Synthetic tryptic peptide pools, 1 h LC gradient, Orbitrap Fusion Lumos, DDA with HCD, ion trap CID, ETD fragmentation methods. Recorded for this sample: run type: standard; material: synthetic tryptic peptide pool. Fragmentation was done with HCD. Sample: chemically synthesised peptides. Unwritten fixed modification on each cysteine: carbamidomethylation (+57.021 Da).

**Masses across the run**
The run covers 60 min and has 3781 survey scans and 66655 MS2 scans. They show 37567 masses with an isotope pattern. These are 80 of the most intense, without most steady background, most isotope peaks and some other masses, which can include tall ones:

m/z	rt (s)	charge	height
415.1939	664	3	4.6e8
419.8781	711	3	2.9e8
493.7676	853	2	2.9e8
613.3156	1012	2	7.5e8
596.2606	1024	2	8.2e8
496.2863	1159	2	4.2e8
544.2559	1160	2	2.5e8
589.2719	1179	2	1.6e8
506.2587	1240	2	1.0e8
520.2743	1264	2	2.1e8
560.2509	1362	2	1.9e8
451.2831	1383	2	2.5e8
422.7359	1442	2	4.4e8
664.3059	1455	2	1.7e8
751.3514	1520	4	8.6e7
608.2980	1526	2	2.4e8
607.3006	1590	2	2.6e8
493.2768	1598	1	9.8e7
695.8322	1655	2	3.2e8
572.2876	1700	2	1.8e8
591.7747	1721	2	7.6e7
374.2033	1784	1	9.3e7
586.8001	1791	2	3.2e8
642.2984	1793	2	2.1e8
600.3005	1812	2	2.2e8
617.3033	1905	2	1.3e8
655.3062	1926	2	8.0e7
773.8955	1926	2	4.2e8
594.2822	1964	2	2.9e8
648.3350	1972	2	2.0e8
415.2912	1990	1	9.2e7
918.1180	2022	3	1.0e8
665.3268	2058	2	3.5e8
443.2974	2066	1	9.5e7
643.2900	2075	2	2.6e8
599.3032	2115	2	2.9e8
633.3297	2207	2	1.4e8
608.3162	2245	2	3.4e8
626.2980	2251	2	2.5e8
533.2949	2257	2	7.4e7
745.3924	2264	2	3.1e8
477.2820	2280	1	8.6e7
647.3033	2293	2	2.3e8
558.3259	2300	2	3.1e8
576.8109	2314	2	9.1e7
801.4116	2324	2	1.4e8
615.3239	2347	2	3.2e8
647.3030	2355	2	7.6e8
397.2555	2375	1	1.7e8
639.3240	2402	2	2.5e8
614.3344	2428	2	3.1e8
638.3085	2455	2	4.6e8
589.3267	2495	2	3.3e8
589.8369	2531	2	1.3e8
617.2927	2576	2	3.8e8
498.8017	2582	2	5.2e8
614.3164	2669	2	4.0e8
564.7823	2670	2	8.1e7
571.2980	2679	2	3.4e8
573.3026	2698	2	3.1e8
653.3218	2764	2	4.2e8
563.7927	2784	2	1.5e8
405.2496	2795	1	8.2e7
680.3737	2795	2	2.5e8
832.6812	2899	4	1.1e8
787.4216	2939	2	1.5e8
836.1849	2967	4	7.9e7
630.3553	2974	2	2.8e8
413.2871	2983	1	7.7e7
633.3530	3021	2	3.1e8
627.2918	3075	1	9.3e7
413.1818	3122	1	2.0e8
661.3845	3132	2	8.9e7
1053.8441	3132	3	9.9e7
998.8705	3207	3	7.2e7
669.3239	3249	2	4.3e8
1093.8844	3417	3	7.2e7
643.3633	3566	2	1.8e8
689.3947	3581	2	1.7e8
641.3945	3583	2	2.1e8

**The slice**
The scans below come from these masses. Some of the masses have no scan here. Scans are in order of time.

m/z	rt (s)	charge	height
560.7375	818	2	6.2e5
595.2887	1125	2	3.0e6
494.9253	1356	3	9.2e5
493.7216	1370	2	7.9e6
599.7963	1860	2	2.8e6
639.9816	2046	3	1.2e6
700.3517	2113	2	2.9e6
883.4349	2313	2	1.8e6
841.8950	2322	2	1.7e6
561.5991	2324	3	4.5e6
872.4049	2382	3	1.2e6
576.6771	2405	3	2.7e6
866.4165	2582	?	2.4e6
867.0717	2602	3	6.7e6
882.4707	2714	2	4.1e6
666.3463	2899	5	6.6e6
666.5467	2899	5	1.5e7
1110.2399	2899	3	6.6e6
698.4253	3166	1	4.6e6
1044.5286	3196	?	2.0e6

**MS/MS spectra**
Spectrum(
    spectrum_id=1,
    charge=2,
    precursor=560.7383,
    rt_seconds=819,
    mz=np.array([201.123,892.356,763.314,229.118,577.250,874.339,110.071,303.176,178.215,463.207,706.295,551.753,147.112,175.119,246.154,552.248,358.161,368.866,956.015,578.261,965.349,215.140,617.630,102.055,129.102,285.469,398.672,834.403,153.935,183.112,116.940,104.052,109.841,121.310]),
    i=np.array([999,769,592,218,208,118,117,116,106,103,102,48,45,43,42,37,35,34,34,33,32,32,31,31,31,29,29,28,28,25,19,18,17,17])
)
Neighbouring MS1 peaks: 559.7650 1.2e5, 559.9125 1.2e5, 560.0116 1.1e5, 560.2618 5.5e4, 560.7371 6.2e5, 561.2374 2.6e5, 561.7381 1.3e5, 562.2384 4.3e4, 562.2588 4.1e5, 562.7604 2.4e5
Candidate sequences:
  DIEGENCGAR 0.99
Interpreted peaks: [(201.123, "a2"), (892.356, "y8"), (763.314, "y7"), (229.118, "b2"), (577.250, "y5"), (874.339, "y8-18"), (303.176, "y3"), (463.207, "y4"), (706.295, "y6"), (175.119, "y1"), (246.154, "y2"), (358.161, "b3"), (578.261, "y5 13C"), (102.055, "immonium E")]

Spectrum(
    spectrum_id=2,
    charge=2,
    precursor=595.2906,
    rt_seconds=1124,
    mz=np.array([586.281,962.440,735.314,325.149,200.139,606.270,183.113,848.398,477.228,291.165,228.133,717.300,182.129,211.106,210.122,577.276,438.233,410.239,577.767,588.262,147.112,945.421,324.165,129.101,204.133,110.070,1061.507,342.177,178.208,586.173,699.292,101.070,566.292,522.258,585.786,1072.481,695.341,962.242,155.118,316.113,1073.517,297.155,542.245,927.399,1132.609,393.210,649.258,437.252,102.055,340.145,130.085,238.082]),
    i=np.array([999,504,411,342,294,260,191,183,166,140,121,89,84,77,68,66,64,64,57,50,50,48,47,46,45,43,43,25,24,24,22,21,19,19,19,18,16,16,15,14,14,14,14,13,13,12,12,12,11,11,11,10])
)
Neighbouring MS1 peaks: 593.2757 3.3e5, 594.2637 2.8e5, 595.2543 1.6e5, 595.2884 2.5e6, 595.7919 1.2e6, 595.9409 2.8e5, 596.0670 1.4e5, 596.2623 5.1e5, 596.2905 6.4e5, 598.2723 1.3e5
Candidate sequences:
  QVNLEEGESGK 0.99
Interpreted peaks: [(586.281, "p-18^2"), (962.440, "y9"), (735.314, "y7"), (325.149, "b3-17"), (200.139, "a2"), (606.270, "y6"), (848.398, "y8"), (477.228, "y5"), (291.165, "y3"), (228.133, "b2"), (717.300, "y7-18"), (211.106, "b2-17"), (210.122, "b2-18"), (438.233, "b4-17"), (588.262, "y6-18"), (147.112, "y1"), (945.421, "y9-17"), (324.165, "b3-18"), (129.101, "y1-18"), (204.133, "y2"), (1061.507, "y10"), (342.177, "b3"), (101.070, "a1"), (566.292, "b5-18"), (316.113, "internal EEG"), (437.252, "b4-18"), (102.055, "immonium E"), (130.085, "y1-17")]

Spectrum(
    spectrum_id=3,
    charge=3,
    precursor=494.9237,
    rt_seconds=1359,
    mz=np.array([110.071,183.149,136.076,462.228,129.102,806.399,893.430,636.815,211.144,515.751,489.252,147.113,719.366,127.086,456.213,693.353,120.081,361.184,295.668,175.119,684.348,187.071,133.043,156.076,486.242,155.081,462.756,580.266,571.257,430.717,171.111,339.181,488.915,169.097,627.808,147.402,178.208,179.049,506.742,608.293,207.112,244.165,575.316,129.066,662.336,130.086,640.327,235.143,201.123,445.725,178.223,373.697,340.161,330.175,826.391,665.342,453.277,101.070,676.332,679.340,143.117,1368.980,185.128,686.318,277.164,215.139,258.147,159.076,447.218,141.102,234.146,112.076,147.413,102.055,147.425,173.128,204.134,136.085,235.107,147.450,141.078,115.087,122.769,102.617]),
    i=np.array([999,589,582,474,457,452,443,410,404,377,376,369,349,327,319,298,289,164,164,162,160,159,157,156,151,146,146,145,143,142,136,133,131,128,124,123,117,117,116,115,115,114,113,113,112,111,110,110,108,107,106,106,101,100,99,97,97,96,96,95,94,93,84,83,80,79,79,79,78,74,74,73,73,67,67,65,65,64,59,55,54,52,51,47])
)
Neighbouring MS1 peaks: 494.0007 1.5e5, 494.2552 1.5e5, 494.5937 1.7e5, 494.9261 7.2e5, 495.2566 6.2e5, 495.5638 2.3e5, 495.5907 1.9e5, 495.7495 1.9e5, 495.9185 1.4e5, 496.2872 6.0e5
Candidate sequences:
  PLIEHSSGSLTGER 0.99
Interpreted peaks: [(110.071, "immonium H"), (183.149, "a2"), (462.228, "y4"), (806.399, "y8"), (893.430, "y9"), (636.815, "y12^2"), (211.144, "b2"), (515.751, "y10^2"), (489.252, "p-17^3"), (719.366, "y7"), (693.353, "y13^2"), (361.184, "y3"), (295.668, "b5^2"), (175.119, "y1"), (684.348, "y13-18^2"), (187.071, "internal GE"), (580.266, "y11^2"), (571.257, "y11-18^2"), (339.181, "b6^2"), (488.915, "p-18^3"), (627.808, "y12-18^2"), (506.742, "y10-18^2"), (575.316, "y5"), (662.336, "y6"), (201.123, "internal SL"), (445.725, "b9-18^2"), (373.697, "b7-18^2"), (330.175, "b6-18^2"), (453.277, "b4"), (215.139, "internal LT"), (258.147, "internal GSL"), (159.076, "internal TG"), (447.218, "y9^2"), (102.055, "immonium E"), (173.128, "internal SL-28")]

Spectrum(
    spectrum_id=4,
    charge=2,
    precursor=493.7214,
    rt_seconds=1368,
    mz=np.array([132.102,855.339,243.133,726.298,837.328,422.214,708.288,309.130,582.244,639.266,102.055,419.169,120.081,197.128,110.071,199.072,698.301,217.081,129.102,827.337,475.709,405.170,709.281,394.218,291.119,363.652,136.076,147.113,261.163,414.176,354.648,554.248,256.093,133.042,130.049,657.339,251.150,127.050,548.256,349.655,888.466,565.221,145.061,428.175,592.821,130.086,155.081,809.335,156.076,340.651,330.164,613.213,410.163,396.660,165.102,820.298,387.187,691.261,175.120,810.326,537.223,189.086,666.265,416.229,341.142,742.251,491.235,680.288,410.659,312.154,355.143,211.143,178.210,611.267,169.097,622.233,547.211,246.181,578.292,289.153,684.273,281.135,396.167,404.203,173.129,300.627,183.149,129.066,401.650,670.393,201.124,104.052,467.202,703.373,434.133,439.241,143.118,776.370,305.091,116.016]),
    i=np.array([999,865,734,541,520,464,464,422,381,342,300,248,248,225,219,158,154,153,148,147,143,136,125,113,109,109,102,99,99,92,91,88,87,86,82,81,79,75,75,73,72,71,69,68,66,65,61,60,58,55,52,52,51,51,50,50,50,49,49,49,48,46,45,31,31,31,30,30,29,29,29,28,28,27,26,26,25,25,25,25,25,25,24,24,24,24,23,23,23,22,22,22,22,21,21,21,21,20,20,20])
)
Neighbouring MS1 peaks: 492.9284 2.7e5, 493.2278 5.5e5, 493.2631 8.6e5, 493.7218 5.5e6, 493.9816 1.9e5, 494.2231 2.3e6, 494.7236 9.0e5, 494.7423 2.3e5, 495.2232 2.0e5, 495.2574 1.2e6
Candidate sequences:
  GNHLCGSEL 0.99
Interpreted peaks: [(132.102, "y1"), (855.339, "b8"), (243.133, "y2-18"), (726.298, "b7"), (837.328, "b8-18"), (422.214, "b4"), (708.288, "b7-18"), (309.130, "b3"), (582.244, "b5"), (639.266, "b6"), (102.055, "immonium E"), (419.169, "b8-18^2"), (110.071, "immonium H"), (199.072, "internal SE-18"), (698.301, "a7"), (217.081, "internal SE"), (827.337, "a8"), (709.281, "b7-18 13C"), (394.218, "a4"), (291.119, "b3-18"), (363.652, "b7^2"), (354.648, "b7-18^2"), (554.248, "a5"), (133.042, "immonium C(cam)"), (251.150, "internal HL"), (127.050, "internal GS-18"), (145.061, "internal GS"), (428.175, "b8^2"), (330.164, "y3-18"), (387.187, "y4-18"), (189.086, "internal SE-28"), (355.143, "b7-18^2 13C"), (611.267, "a6"), (622.233, "b6-17"), (281.135, "a3"), (404.203, "b4-18"), (434.133, "internal CGSE"), (305.091, "internal CGS")]

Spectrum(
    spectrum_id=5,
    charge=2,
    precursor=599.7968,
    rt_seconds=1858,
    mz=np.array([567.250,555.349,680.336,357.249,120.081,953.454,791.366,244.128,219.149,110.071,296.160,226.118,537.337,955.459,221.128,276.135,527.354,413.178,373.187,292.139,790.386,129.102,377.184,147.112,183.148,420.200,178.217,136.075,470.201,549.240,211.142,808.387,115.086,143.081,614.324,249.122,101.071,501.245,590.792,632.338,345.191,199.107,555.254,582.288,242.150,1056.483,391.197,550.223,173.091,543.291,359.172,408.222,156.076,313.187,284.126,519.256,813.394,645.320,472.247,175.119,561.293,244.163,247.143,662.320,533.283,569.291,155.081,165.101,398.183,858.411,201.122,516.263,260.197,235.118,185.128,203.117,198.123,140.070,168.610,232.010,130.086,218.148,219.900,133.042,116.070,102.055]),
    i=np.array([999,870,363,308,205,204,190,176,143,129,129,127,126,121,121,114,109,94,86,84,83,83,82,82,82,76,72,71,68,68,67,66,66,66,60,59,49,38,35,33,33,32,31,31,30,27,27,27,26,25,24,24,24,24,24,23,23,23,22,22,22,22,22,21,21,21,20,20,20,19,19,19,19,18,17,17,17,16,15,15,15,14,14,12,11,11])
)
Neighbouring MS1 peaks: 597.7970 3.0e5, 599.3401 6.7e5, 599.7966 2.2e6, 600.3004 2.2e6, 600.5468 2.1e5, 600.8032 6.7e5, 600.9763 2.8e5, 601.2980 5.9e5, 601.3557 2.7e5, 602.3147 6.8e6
Candidate sequences:
  AATFQLPGHQE 0.99
Interpreted peaks: [(567.250, "y5"), (680.336, "y6"), (120.081, "immonium F"), (791.366, "y7-17"), (244.128, "b3"), (110.071, "immonium H"), (226.118, "b3-18"), (955.459, "y8"), (221.128, "internal TF-28"), (276.135, "internal FQ"), (413.178, "y3"), (373.187, "b4-18"), (292.139, "internal PGH"), (790.386, "y7-18"), (377.184, "internal TFQ"), (183.148, "internal LP-28"), (420.200, "internal PGHQ"), (470.201, "y4"), (549.240, "y5-18"), (211.142, "internal LP"), (808.387, "y7"), (115.086, "a2"), (143.081, "b2"), (614.324, "b6-18"), (249.122, "internal TF"), (101.071, "immonium Q"), (501.245, "b5-18"), (590.792, "p-18^2"), (632.338, "b6"), (242.150, "internal QL"), (391.197, "b4"), (550.223, "y5-17"), (173.091, "internal AT"), (359.172, "internal TFQ-18"), (284.126, "y5^2"), (519.256, "b5"), (662.320, "y6-18"), (155.081, "internal PG"), (102.055, "immonium E")]

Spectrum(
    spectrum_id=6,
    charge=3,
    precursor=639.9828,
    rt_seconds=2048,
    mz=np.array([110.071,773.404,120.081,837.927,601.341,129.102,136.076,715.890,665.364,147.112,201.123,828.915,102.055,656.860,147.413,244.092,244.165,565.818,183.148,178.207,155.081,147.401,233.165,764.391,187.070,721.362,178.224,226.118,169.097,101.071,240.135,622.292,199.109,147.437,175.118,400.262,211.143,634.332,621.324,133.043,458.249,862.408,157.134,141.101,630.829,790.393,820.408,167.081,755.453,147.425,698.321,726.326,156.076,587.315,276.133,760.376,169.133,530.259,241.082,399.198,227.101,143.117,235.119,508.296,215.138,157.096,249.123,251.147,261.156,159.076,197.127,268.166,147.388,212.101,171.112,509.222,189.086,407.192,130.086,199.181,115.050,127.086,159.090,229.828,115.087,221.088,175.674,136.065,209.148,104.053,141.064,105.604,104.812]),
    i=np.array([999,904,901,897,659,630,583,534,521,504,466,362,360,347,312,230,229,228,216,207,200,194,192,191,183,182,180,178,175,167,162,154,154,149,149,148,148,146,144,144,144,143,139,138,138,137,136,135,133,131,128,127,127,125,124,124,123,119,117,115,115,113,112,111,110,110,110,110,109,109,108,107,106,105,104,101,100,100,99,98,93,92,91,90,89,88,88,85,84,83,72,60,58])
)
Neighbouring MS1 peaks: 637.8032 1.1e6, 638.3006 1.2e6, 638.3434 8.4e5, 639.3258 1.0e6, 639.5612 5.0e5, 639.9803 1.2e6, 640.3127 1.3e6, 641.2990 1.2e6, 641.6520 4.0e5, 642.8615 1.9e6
Candidate sequences:
  GGEEDTQAFDIGALRNPK 0.99
Interpreted peaks: [(773.404, "y14^2"), (120.081, "immonium F"), (837.927, "y15^2"), (601.341, "y11^2"), (129.102, "y1-18"), (715.890, "y13^2"), (665.364, "y12^2"), (147.112, "y1"), (102.055, "immonium E"), (656.860, "y12-17^2"), (244.092, "b3"), (244.165, "y2"), (565.818, "y10^2"), (764.391, "y14-18^2"), (101.071, "immonium Q"), (755.453, "y7"), (130.086, "y1-17"), (115.050, "b2")]

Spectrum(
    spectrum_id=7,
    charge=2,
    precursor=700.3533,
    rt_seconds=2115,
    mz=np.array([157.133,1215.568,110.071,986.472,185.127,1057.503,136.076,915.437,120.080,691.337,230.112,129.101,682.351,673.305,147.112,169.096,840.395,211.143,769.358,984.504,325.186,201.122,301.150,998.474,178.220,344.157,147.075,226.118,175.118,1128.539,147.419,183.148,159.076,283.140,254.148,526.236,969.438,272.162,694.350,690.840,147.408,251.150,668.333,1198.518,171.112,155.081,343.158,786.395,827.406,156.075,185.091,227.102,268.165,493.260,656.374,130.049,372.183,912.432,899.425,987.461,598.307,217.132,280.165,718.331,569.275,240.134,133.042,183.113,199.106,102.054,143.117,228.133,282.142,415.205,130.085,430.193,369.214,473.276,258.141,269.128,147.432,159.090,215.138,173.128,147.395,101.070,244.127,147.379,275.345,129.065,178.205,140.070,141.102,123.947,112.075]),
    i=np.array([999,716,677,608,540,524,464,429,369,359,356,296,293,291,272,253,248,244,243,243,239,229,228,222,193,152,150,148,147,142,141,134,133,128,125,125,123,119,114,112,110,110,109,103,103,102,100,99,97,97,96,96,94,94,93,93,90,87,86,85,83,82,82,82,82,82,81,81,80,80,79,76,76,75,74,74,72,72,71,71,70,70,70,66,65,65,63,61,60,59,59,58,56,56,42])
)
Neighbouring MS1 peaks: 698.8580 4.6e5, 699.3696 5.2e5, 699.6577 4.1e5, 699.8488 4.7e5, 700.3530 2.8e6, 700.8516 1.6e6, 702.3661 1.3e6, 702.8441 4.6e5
Candidate sequences:
  AISAAAEIFHGNAQ 0.99
Interpreted peaks: [(157.133, "a2"), (1215.568, "y12"), (110.071, "immonium H"), (986.472, "y9"), (185.127, "b2"), (1057.503, "y10"), (915.437, "y8"), (120.080, "immonium F"), (691.337, "p-18^2"), (230.112, "internal SAA"), (673.305, "y6"), (769.358, "y7-17"), (325.186, "b4-18"), (201.122, "internal IS"), (301.150, "internal SAAA"), (147.075, "y1"), (1128.539, "y11"), (159.076, "internal SA"), (254.148, "b3-18"), (526.236, "y5"), (969.438, "y9-17"), (272.162, "b3"), (1198.518, "y12-17"), (343.158, "internal AAAE"), (786.395, "y7"), (130.049, "y1-17"), (987.461, "y9 13C"), (183.113, "internal IS-18"), (102.054, "immonium E"), (173.128, "internal IS-28"), (101.070, "immonium Q"), (129.065, "y1-18")]

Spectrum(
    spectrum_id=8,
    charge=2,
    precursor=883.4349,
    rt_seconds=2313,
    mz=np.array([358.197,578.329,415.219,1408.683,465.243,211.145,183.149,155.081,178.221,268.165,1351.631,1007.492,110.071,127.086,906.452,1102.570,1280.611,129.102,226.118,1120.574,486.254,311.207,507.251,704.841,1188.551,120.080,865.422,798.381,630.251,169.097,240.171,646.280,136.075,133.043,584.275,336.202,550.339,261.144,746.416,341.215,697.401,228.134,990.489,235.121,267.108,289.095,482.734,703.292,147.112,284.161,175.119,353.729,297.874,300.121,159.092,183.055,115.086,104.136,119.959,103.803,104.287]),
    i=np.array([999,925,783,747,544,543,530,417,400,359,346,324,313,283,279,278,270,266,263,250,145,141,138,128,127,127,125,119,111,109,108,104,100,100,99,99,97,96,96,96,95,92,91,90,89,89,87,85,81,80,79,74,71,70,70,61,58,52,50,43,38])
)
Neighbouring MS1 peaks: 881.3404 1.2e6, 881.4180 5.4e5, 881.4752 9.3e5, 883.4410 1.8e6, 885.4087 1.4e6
Candidate sequences:
  VVHELPACTLCAGPLE 0.99
Interpreted peaks: [(358.197, "y3"), (578.329, "b5"), (415.219, "y4"), (1408.683, "b13"), (465.243, "b4"), (211.145, "internal LP"), (183.149, "internal LP-28"), (155.081, "internal GP"), (268.165, "internal GPL"), (1351.631, "b12"), (1007.492, "b9"), (110.071, "immonium H"), (127.086, "internal GP-28"), (906.452, "b8"), (1102.570, "b10-18"), (1280.611, "b11"), (226.118, "internal AGP"), (1120.574, "b10"), (486.254, "y5"), (704.841, "b13^2"), (1188.551, "y11"), (169.097, "internal PA"), (646.280, "y6"), (133.043, "immonium C(cam)"), (336.202, "b3"), (550.339, "a5"), (261.144, "y2"), (746.416, "b7"), (267.108, "internal HE"), (289.095, "internal CAG"), (703.292, "internal PACTLC")]

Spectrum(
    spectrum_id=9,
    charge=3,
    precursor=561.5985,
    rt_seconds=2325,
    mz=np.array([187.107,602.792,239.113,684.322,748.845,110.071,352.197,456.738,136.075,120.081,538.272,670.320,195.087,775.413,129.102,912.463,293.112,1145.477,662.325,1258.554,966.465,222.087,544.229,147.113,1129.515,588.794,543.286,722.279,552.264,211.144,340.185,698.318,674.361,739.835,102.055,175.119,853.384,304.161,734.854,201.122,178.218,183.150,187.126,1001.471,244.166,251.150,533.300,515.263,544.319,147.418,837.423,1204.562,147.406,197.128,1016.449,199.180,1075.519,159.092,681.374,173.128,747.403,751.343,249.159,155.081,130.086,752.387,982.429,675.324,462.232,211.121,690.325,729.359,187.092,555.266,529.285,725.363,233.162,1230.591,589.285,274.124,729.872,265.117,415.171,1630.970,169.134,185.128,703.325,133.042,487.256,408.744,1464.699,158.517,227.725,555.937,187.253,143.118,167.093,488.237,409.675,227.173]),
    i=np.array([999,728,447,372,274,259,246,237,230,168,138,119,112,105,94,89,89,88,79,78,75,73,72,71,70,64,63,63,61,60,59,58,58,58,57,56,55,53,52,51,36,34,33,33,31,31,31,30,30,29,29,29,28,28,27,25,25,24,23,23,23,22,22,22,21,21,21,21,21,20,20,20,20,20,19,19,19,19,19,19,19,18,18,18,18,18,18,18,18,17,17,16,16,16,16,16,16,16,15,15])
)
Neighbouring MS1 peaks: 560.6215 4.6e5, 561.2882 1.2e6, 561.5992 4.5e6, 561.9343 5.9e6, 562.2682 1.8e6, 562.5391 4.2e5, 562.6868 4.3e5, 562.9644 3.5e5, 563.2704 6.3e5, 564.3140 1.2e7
Candidate sequences:
  THLYFLHYEYEPA 0.99
Interpreted peaks: [(187.107, "y2"), (602.792, "b9^2"), (239.113, "b2"), (684.322, "b10^2"), (748.845, "b11^2"), (110.071, "immonium H"), (352.197, "b3"), (456.738, "b7^2"), (136.075, "immonium Y"), (120.081, "immonium F"), (538.272, "b8^2"), (775.413, "b6"), (912.463, "b7"), (293.112, "internal YE"), (662.325, "b5"), (739.835, "b11-18^2"), (102.055, "immonium E"), (251.150, "internal HL"), (515.263, "b4"), (675.324, "b10-18^2"), (211.121, "a2"), (265.117, "internal YE-28")]

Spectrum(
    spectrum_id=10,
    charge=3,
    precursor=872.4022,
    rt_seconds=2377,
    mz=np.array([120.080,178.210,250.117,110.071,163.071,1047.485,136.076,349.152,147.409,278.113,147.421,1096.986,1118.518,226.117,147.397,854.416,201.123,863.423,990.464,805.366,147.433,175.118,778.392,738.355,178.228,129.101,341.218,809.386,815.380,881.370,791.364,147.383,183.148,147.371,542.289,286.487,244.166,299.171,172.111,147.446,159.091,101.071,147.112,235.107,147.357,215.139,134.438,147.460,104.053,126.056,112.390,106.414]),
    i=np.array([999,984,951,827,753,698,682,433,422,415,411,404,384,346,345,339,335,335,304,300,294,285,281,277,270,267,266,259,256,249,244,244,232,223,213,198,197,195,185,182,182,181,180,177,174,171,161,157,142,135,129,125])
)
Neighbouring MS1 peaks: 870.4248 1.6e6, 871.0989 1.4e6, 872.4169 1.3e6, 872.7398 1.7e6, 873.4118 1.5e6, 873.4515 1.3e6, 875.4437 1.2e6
Candidate sequences:
  NYAFTM[+15.9949]HYPAATLAGAQSHGSIFSG 0.90
Interpreted peaks: [(120.080, "immonium F"), (250.117, "a2"), (110.071, "immonium H"), (163.071, "y2"), (1047.485, "y11"), (136.076, "immonium Y"), (349.152, "b3"), (278.113, "b2"), (1096.986, "b21^2"), (1118.518, "y12"), (201.123, "internal SI"), (990.464, "y10"), (881.370, "b7"), (791.364, "y8"), (101.071, "immonium Q"), (235.107, "internal YA"), (215.139, "internal TL"), (104.053, "immonium M")]

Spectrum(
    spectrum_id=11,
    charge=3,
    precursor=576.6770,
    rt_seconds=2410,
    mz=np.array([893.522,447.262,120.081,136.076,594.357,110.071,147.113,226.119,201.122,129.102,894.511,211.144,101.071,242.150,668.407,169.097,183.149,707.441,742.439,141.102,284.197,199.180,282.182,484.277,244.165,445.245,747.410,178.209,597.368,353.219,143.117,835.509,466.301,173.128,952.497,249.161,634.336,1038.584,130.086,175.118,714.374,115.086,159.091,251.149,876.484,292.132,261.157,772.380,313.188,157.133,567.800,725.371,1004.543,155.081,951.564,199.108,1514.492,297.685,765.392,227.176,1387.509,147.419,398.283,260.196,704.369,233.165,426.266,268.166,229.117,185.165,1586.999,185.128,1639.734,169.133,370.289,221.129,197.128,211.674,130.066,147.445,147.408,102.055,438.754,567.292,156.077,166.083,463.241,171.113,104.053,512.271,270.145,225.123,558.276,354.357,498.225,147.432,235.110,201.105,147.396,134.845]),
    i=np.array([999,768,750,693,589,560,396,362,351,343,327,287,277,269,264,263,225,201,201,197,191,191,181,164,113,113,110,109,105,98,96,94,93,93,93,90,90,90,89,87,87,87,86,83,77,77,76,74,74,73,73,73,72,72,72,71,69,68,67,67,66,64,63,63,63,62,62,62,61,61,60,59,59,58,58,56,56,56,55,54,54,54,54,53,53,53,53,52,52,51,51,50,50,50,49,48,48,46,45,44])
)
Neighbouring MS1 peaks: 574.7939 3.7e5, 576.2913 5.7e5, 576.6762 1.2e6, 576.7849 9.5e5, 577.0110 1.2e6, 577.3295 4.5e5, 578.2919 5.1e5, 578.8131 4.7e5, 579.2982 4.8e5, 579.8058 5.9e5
Candidate sequences:
  APLALQLQPQASLHLK 0.98
Interpreted peaks: [(893.522, "y8"), (447.262, "y8^2"), (594.357, "b6"), (110.071, "immonium H"), (147.113, "y1"), (129.102, "y1-18"), (894.511, "y8 13C"), (101.071, "immonium Q"), (668.407, "y6"), (169.097, "b2"), (707.441, "b7"), (141.102, "a2"), (282.182, "b3"), (597.368, "y5"), (353.219, "b4"), (835.509, "b8"), (466.301, "b5"), (634.336, "internal PQASLH"), (130.086, "y1-17"), (876.484, "y8-17"), (313.188, "internal ALQ"), (1004.543, "y9-17"), (260.196, "y2"), (426.266, "internal LALQ"), (438.754, "y8-17^2")]

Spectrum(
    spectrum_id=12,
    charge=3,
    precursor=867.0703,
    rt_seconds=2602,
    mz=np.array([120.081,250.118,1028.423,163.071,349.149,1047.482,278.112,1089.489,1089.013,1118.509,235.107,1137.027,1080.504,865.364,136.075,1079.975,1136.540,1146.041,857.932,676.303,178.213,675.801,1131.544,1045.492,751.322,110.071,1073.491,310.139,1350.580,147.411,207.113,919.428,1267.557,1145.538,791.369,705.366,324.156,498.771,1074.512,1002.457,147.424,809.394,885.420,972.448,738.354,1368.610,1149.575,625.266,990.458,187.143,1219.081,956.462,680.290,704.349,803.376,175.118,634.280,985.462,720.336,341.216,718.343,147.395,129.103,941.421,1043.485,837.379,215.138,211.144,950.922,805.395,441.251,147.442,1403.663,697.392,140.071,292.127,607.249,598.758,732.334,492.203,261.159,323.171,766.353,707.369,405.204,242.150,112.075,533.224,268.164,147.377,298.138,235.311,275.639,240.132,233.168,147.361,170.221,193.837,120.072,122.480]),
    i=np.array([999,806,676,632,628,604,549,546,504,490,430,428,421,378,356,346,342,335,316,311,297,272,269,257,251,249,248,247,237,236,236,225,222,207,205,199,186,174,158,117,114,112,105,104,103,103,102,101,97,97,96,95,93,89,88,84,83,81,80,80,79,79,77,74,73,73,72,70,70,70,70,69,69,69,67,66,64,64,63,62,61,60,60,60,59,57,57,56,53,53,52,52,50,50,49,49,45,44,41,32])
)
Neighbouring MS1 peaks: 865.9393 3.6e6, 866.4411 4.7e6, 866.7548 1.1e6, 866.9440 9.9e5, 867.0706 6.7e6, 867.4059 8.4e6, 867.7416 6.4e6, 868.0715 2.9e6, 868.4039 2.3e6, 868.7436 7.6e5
Relative to scan 10, this peptide measures about 16.00 Da lighter. Shared peaks include that scan's b2, b3, y2, y8, y10, y11 and y12. Moved by the same mass, divided by the ion's charge: that scan's b7 to 865.364, b21^2 to 1089.013.
Candidate sequences:
  NYAFTMHYPAATLAGAQSHGSIFSG 0.99
Interpreted peaks: [(120.081, "immonium F"), (250.118, "a2"), (1028.423, "b8"), (163.071, "y2"), (349.149, "b3"), (1047.482, "y11"), (278.112, "b2"), (1089.013, "b21^2"), (1118.509, "y12"), (235.107, "internal YA"), (1137.027, "b22-17^2"), (1080.504, "b21-17^2"), (865.364, "b7"), (136.075, "immonium Y"), (1079.975, "b21-18^2"), (1136.540, "b22-18^2"), (1146.041, "b22^2 13C"), (676.303, "b12-17^2"), (675.801, "b12-18^2"), (1045.492, "b20^2"), (110.071, "immonium H"), (310.139, "y3"), (1350.580, "b12-18"), (207.113, "internal YA-28"), (919.428, "y9"), (1267.557, "b11"), (1145.538, "b22^2"), (791.369, "y8"), (972.448, "y10-18"), (1368.610, "b12"), (625.266, "b11-18^2"), (990.458, "y10"), (187.143, "internal TL-28"), (1219.081, "b23^2"), (704.349, "y7"), (634.280, "b11^2"), (1043.485, "y21-18^2"), (837.379, "a7"), (215.138, "internal TL"), (805.395, "b15^2"), (1403.663, "y15"), (292.127, "y3-18"), (598.758, "b10^2"), (732.334, "b13-18^2"), (261.159, "internal IF"), (405.204, "y4-18"), (242.150, "internal LAG"), (533.224, "internal TMHY"), (240.132, "internal PAA"), (233.168, "internal IF-28")]

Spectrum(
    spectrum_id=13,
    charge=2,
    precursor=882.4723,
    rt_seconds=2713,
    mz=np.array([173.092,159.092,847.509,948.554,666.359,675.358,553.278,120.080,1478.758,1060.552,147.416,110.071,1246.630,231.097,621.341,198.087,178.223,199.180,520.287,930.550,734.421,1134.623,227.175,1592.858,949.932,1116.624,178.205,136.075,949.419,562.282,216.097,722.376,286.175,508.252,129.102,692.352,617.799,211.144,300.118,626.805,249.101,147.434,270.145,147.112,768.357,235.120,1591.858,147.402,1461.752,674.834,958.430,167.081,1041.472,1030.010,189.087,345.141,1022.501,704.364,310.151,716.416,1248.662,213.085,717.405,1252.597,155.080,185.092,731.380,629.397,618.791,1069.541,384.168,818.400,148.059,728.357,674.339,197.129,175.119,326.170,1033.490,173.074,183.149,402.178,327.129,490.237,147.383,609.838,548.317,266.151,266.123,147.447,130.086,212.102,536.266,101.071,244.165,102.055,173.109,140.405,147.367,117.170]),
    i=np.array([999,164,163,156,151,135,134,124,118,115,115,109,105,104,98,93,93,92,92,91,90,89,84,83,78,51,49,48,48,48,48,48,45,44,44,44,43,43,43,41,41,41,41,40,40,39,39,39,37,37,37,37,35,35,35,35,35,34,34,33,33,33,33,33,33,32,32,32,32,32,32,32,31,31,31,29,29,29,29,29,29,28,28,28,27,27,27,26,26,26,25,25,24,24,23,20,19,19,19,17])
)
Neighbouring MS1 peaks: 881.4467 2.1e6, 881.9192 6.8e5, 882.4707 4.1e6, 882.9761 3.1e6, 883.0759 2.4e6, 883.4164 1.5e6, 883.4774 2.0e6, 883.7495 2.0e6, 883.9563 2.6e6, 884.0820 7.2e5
Candidate sequences:
  LLPHSSVLTWNTEIPG 0.99
Interpreted peaks: [(173.092, "y2"), (159.092, "immonium W"), (847.509, "b8"), (948.554, "b9"), (666.359, "b12-18^2"), (675.358, "b12^2"), (1478.758, "b13"), (110.071, "immonium H"), (231.097, "internal TE"), (621.341, "internal PHSSVL"), (198.087, "internal NT-18"), (199.180, "a2"), (930.550, "b9-18"), (734.421, "b7"), (1134.623, "b10"), (227.175, "b2"), (1116.624, "b10-18"), (216.097, "internal NT"), (286.175, "y3"), (508.252, "internal PHSSV"), (211.144, "internal LP"), (235.120, "internal PH"), (1591.858, "b14"), (1461.752, "b13-17"), (345.141, "internal NTE"), (716.416, "b7-18"), (1248.662, "b11"), (213.085, "internal TE-18"), (155.080, "y2-18"), (731.380, "b13-17^2"), (384.168, "internal TWN-18"), (183.149, "internal LP-28"), (402.178, "internal TWN"), (327.129, "internal NTE-18"), (548.317, "b5"), (102.055, "immonium E")]

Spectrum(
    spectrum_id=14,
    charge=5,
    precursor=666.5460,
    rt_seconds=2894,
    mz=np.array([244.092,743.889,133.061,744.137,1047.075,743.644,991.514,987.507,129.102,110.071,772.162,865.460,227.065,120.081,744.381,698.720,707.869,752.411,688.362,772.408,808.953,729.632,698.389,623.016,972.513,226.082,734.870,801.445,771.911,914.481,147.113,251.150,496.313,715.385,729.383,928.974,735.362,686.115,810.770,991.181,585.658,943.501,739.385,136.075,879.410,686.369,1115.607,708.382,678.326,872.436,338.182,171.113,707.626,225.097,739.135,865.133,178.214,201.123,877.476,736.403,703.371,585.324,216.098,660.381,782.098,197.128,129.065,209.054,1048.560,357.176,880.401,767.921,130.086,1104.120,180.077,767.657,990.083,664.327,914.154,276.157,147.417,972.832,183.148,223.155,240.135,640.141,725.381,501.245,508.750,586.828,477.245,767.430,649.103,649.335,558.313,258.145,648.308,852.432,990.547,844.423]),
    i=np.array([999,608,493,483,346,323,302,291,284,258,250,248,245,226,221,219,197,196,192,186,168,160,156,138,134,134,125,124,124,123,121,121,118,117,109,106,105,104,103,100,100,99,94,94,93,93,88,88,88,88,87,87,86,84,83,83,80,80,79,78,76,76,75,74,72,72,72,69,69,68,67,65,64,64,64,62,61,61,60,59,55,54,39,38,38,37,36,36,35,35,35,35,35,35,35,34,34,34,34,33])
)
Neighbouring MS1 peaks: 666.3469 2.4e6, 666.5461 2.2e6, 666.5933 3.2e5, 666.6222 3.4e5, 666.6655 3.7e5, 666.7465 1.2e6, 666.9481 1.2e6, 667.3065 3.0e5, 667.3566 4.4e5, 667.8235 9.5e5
Candidate sequences:
  DQLGSSFYSHLPELHIFQIKGEIGNQLEK picked at isotope +1 0.90
Interpreted peaks: [(244.092, "b2"), (743.889, "y13-17^2"), (1047.075, "y18^2"), (991.514, "y26^3 13C"), (987.507, "y9"), (129.102, "y1-18"), (110.071, "immonium H"), (865.460, "y22^3 13C"), (227.065, "b2-17"), (120.081, "immonium F"), (744.381, "y13-17^2 13C"), (698.720, "y18^3 13C"), (752.411, "y13^2"), (688.362, "y6"), (808.953, "y14^2"), (698.389, "y18^3"), (623.016, "y16^3"), (226.082, "b2-18"), (801.445, "y7"), (914.481, "y23^3 13C"), (147.113, "y1"), (251.150, "internal HL"), (810.770, "y21^3"), (991.181, "y26^3"), (585.658, "y15^3 13C"), (136.075, "immonium Y"), (1115.607, "y10"), (338.182, "internal SHL"), (171.113, "internal LG"), (225.097, "internal SH"), (865.133, "y22^3"), (877.476, "y15^2"), (585.324, "y15^3"), (216.098, "a2"), (357.176, "b3"), (130.086, "y1-17"), (914.154, "y23^3"), (276.157, "y2"), (223.155, "internal HL-28"), (501.245, "internal YSHL"), (477.245, "internal HLPE"), (558.313, "y10^2"), (258.145, "y2-18")]

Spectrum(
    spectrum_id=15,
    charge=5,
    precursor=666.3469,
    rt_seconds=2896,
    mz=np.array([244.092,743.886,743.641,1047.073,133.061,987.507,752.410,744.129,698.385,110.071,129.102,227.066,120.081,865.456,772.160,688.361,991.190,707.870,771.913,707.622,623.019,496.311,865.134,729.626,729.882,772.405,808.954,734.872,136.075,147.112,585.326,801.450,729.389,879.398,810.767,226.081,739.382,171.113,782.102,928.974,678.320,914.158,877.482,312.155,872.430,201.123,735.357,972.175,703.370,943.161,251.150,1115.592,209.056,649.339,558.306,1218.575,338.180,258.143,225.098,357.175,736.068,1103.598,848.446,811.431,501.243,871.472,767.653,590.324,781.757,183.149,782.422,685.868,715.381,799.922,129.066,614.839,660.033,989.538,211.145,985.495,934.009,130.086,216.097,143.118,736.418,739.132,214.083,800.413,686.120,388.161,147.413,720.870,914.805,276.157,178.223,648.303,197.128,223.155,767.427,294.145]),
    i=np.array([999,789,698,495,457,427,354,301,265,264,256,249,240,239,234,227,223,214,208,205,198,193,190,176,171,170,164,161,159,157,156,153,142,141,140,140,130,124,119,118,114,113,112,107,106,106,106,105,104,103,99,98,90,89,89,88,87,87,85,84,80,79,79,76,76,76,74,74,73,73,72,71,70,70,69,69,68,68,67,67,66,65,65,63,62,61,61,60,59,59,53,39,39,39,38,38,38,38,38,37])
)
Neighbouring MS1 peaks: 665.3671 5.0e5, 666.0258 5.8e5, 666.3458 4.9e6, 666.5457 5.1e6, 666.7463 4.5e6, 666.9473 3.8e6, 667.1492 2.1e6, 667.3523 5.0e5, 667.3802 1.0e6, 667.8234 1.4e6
Candidate sequences:
  DQLGSSFYSHLPELHIFQIKGEIGNQLEK 0.99
Interpreted peaks: [(244.092, "b2"), (743.886, "y13-17^2"), (1047.073, "y18^2"), (987.507, "y9"), (752.410, "y13^2"), (698.385, "y18^3"), (110.071, "immonium H"), (129.102, "y1-18"), (227.066, "b2-17"), (120.081, "immonium F"), (865.456, "y22^3 13C"), (688.361, "y6"), (991.190, "y26^3"), (623.019, "y16^3"), (865.134, "y22^3"), (808.954, "y14^2"), (136.075, "immonium Y"), (147.112, "y1"), (585.326, "y15^3"), (801.450, "y7"), (810.767, "y21^3"), (226.081, "b2-18"), (171.113, "internal LG"), (782.102, "y20^3 13C"), (914.158, "y23^3"), (877.482, "y15^2"), (972.175, "y25^3"), (943.161, "y24^3"), (251.150, "internal HL"), (1115.592, "y10"), (558.306, "y10^2"), (338.180, "internal SHL"), (258.143, "y2-18"), (225.098, "internal SH"), (357.175, "b3"), (736.068, "y19^3"), (1103.598, "y19^2"), (501.243, "internal YSHL"), (590.324, "internal PELHI"), (781.757, "y20^3"), (183.149, "internal LP-28"), (614.839, "y11^2"), (989.538, "y17-18^2"), (211.145, "internal LP"), (934.009, "y16^2"), (130.086, "y1-17"), (216.097, "a2"), (143.118, "internal LG-28"), (388.161, "internal YSH"), (276.157, "y2"), (223.155, "internal HL-28")]

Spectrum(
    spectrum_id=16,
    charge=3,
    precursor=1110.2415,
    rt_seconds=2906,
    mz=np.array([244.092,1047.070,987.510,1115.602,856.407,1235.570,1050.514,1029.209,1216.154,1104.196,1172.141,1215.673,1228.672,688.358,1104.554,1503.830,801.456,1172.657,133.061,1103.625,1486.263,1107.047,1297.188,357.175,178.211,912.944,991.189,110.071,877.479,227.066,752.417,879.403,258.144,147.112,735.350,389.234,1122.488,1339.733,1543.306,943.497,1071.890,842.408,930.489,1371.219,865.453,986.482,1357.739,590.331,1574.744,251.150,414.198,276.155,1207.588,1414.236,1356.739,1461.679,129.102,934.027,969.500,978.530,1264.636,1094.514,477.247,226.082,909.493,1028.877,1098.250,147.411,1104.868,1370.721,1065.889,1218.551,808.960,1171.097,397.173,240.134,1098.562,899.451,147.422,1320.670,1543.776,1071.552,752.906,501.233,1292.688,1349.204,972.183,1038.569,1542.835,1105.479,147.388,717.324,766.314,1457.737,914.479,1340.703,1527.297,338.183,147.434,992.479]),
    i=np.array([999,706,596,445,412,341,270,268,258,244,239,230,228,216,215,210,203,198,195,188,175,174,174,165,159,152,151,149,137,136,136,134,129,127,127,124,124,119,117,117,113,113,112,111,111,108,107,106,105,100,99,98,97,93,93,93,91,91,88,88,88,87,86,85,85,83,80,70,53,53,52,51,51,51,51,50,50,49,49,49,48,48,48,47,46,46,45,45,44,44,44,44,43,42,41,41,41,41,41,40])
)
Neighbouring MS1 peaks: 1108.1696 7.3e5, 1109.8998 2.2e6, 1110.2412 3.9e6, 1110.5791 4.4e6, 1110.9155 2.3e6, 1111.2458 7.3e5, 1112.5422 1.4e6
Candidate sequences:
  DQLGSSFYSHLPELHIFQIKGEIGNQLEK picked at isotope +1 0.90
Interpreted peaks: [(244.092, "b2"), (1047.070, "y18^2"), (987.510, "y9"), (1115.602, "y10"), (856.407, "b15^2"), (1235.570, "b11"), (1050.514, "b18^2"), (1029.209, "y27^3 13C"), (1172.141, "y20^2"), (1215.673, "y21^2"), (1228.672, "y11"), (688.358, "y6"), (1503.830, "y13"), (801.456, "y7"), (1172.657, "y20^2 13C"), (1103.625, "y19^2"), (1486.263, "y26^2"), (1107.047, "b19^2"), (1297.188, "y22^2"), (357.175, "b3"), (912.944, "b16^2"), (991.189, "y26^3"), (110.071, "immonium H"), (877.479, "y15^2"), (227.066, "b2-17"), (752.417, "y13^2"), (258.144, "y2-18"), (147.112, "y1"), (389.234, "y3"), (1122.488, "b10"), (1339.733, "y12-17"), (1071.890, "y28^3 13C"), (930.489, "y8"), (1371.219, "y23^2 13C"), (986.482, "b17^2"), (1357.739, "y12 13C"), (590.331, "internal PELHI"), (1574.744, "b14"), (251.150, "internal HL"), (414.198, "b4"), (276.155, "y2"), (1207.588, "a11"), (1414.236, "y24^2"), (1356.739, "y12"), (1461.679, "b13"), (129.102, "y1-18"), (934.027, "y16^2"), (969.500, "y9-18"), (477.247, "internal HLPE"), (226.082, "b2-18"), (1028.877, "y27^3"), (1370.721, "y23^2"), (1218.551, "b11-17"), (808.960, "y14^2"), (1171.097, "b20^2"), (397.173, "b4-17"), (1098.562, "y10-17"), (1320.670, "b23^2"), (1071.552, "y28^3"), (752.906, "y13^2 13C"), (501.233, "b5"), (1349.204, "b24^2"), (1038.569, "y18-17^2"), (1542.835, "y27^2"), (1105.479, "b10-17"), (717.324, "b7-18"), (1457.737, "y25^2"), (338.183, "internal SHL")]

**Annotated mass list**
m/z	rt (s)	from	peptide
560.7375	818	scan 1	DIEGENCGAR
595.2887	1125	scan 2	QVNLEEGESGK
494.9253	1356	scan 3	PLIEHSSGSLTGER
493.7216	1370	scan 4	GNHLCGSEL
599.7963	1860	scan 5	AATFQLPGHQE
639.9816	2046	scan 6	GGEEDTQAFDIGALRNPK
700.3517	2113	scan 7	AISAAAEIFHGNAQ
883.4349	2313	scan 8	VVHELPACTLCAGPLE
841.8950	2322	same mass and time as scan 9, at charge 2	THLYFLHYEYEPA
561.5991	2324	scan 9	THLYFLHYEYEPA
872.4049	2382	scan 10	NYAFTM[+15.9949]HYPAATLAGAQSHGSIFSG
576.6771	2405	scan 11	APLALQLQPQASLHLK
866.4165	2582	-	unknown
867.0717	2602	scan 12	NYAFTMHYPAATLAGAQSHGSIFSG
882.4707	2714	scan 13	LLPHSSVLTWNTEIPG
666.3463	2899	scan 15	DQLGSSFYSHLPELHIFQIKGEIGNQLEK
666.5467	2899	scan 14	DQLGSSFYSHLPELHIFQIKGEIGNQLEK picked at isotope +1
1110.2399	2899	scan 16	DQLGSSFYSHLPELHIFQIKGEIGNQLEK picked at isotope +1
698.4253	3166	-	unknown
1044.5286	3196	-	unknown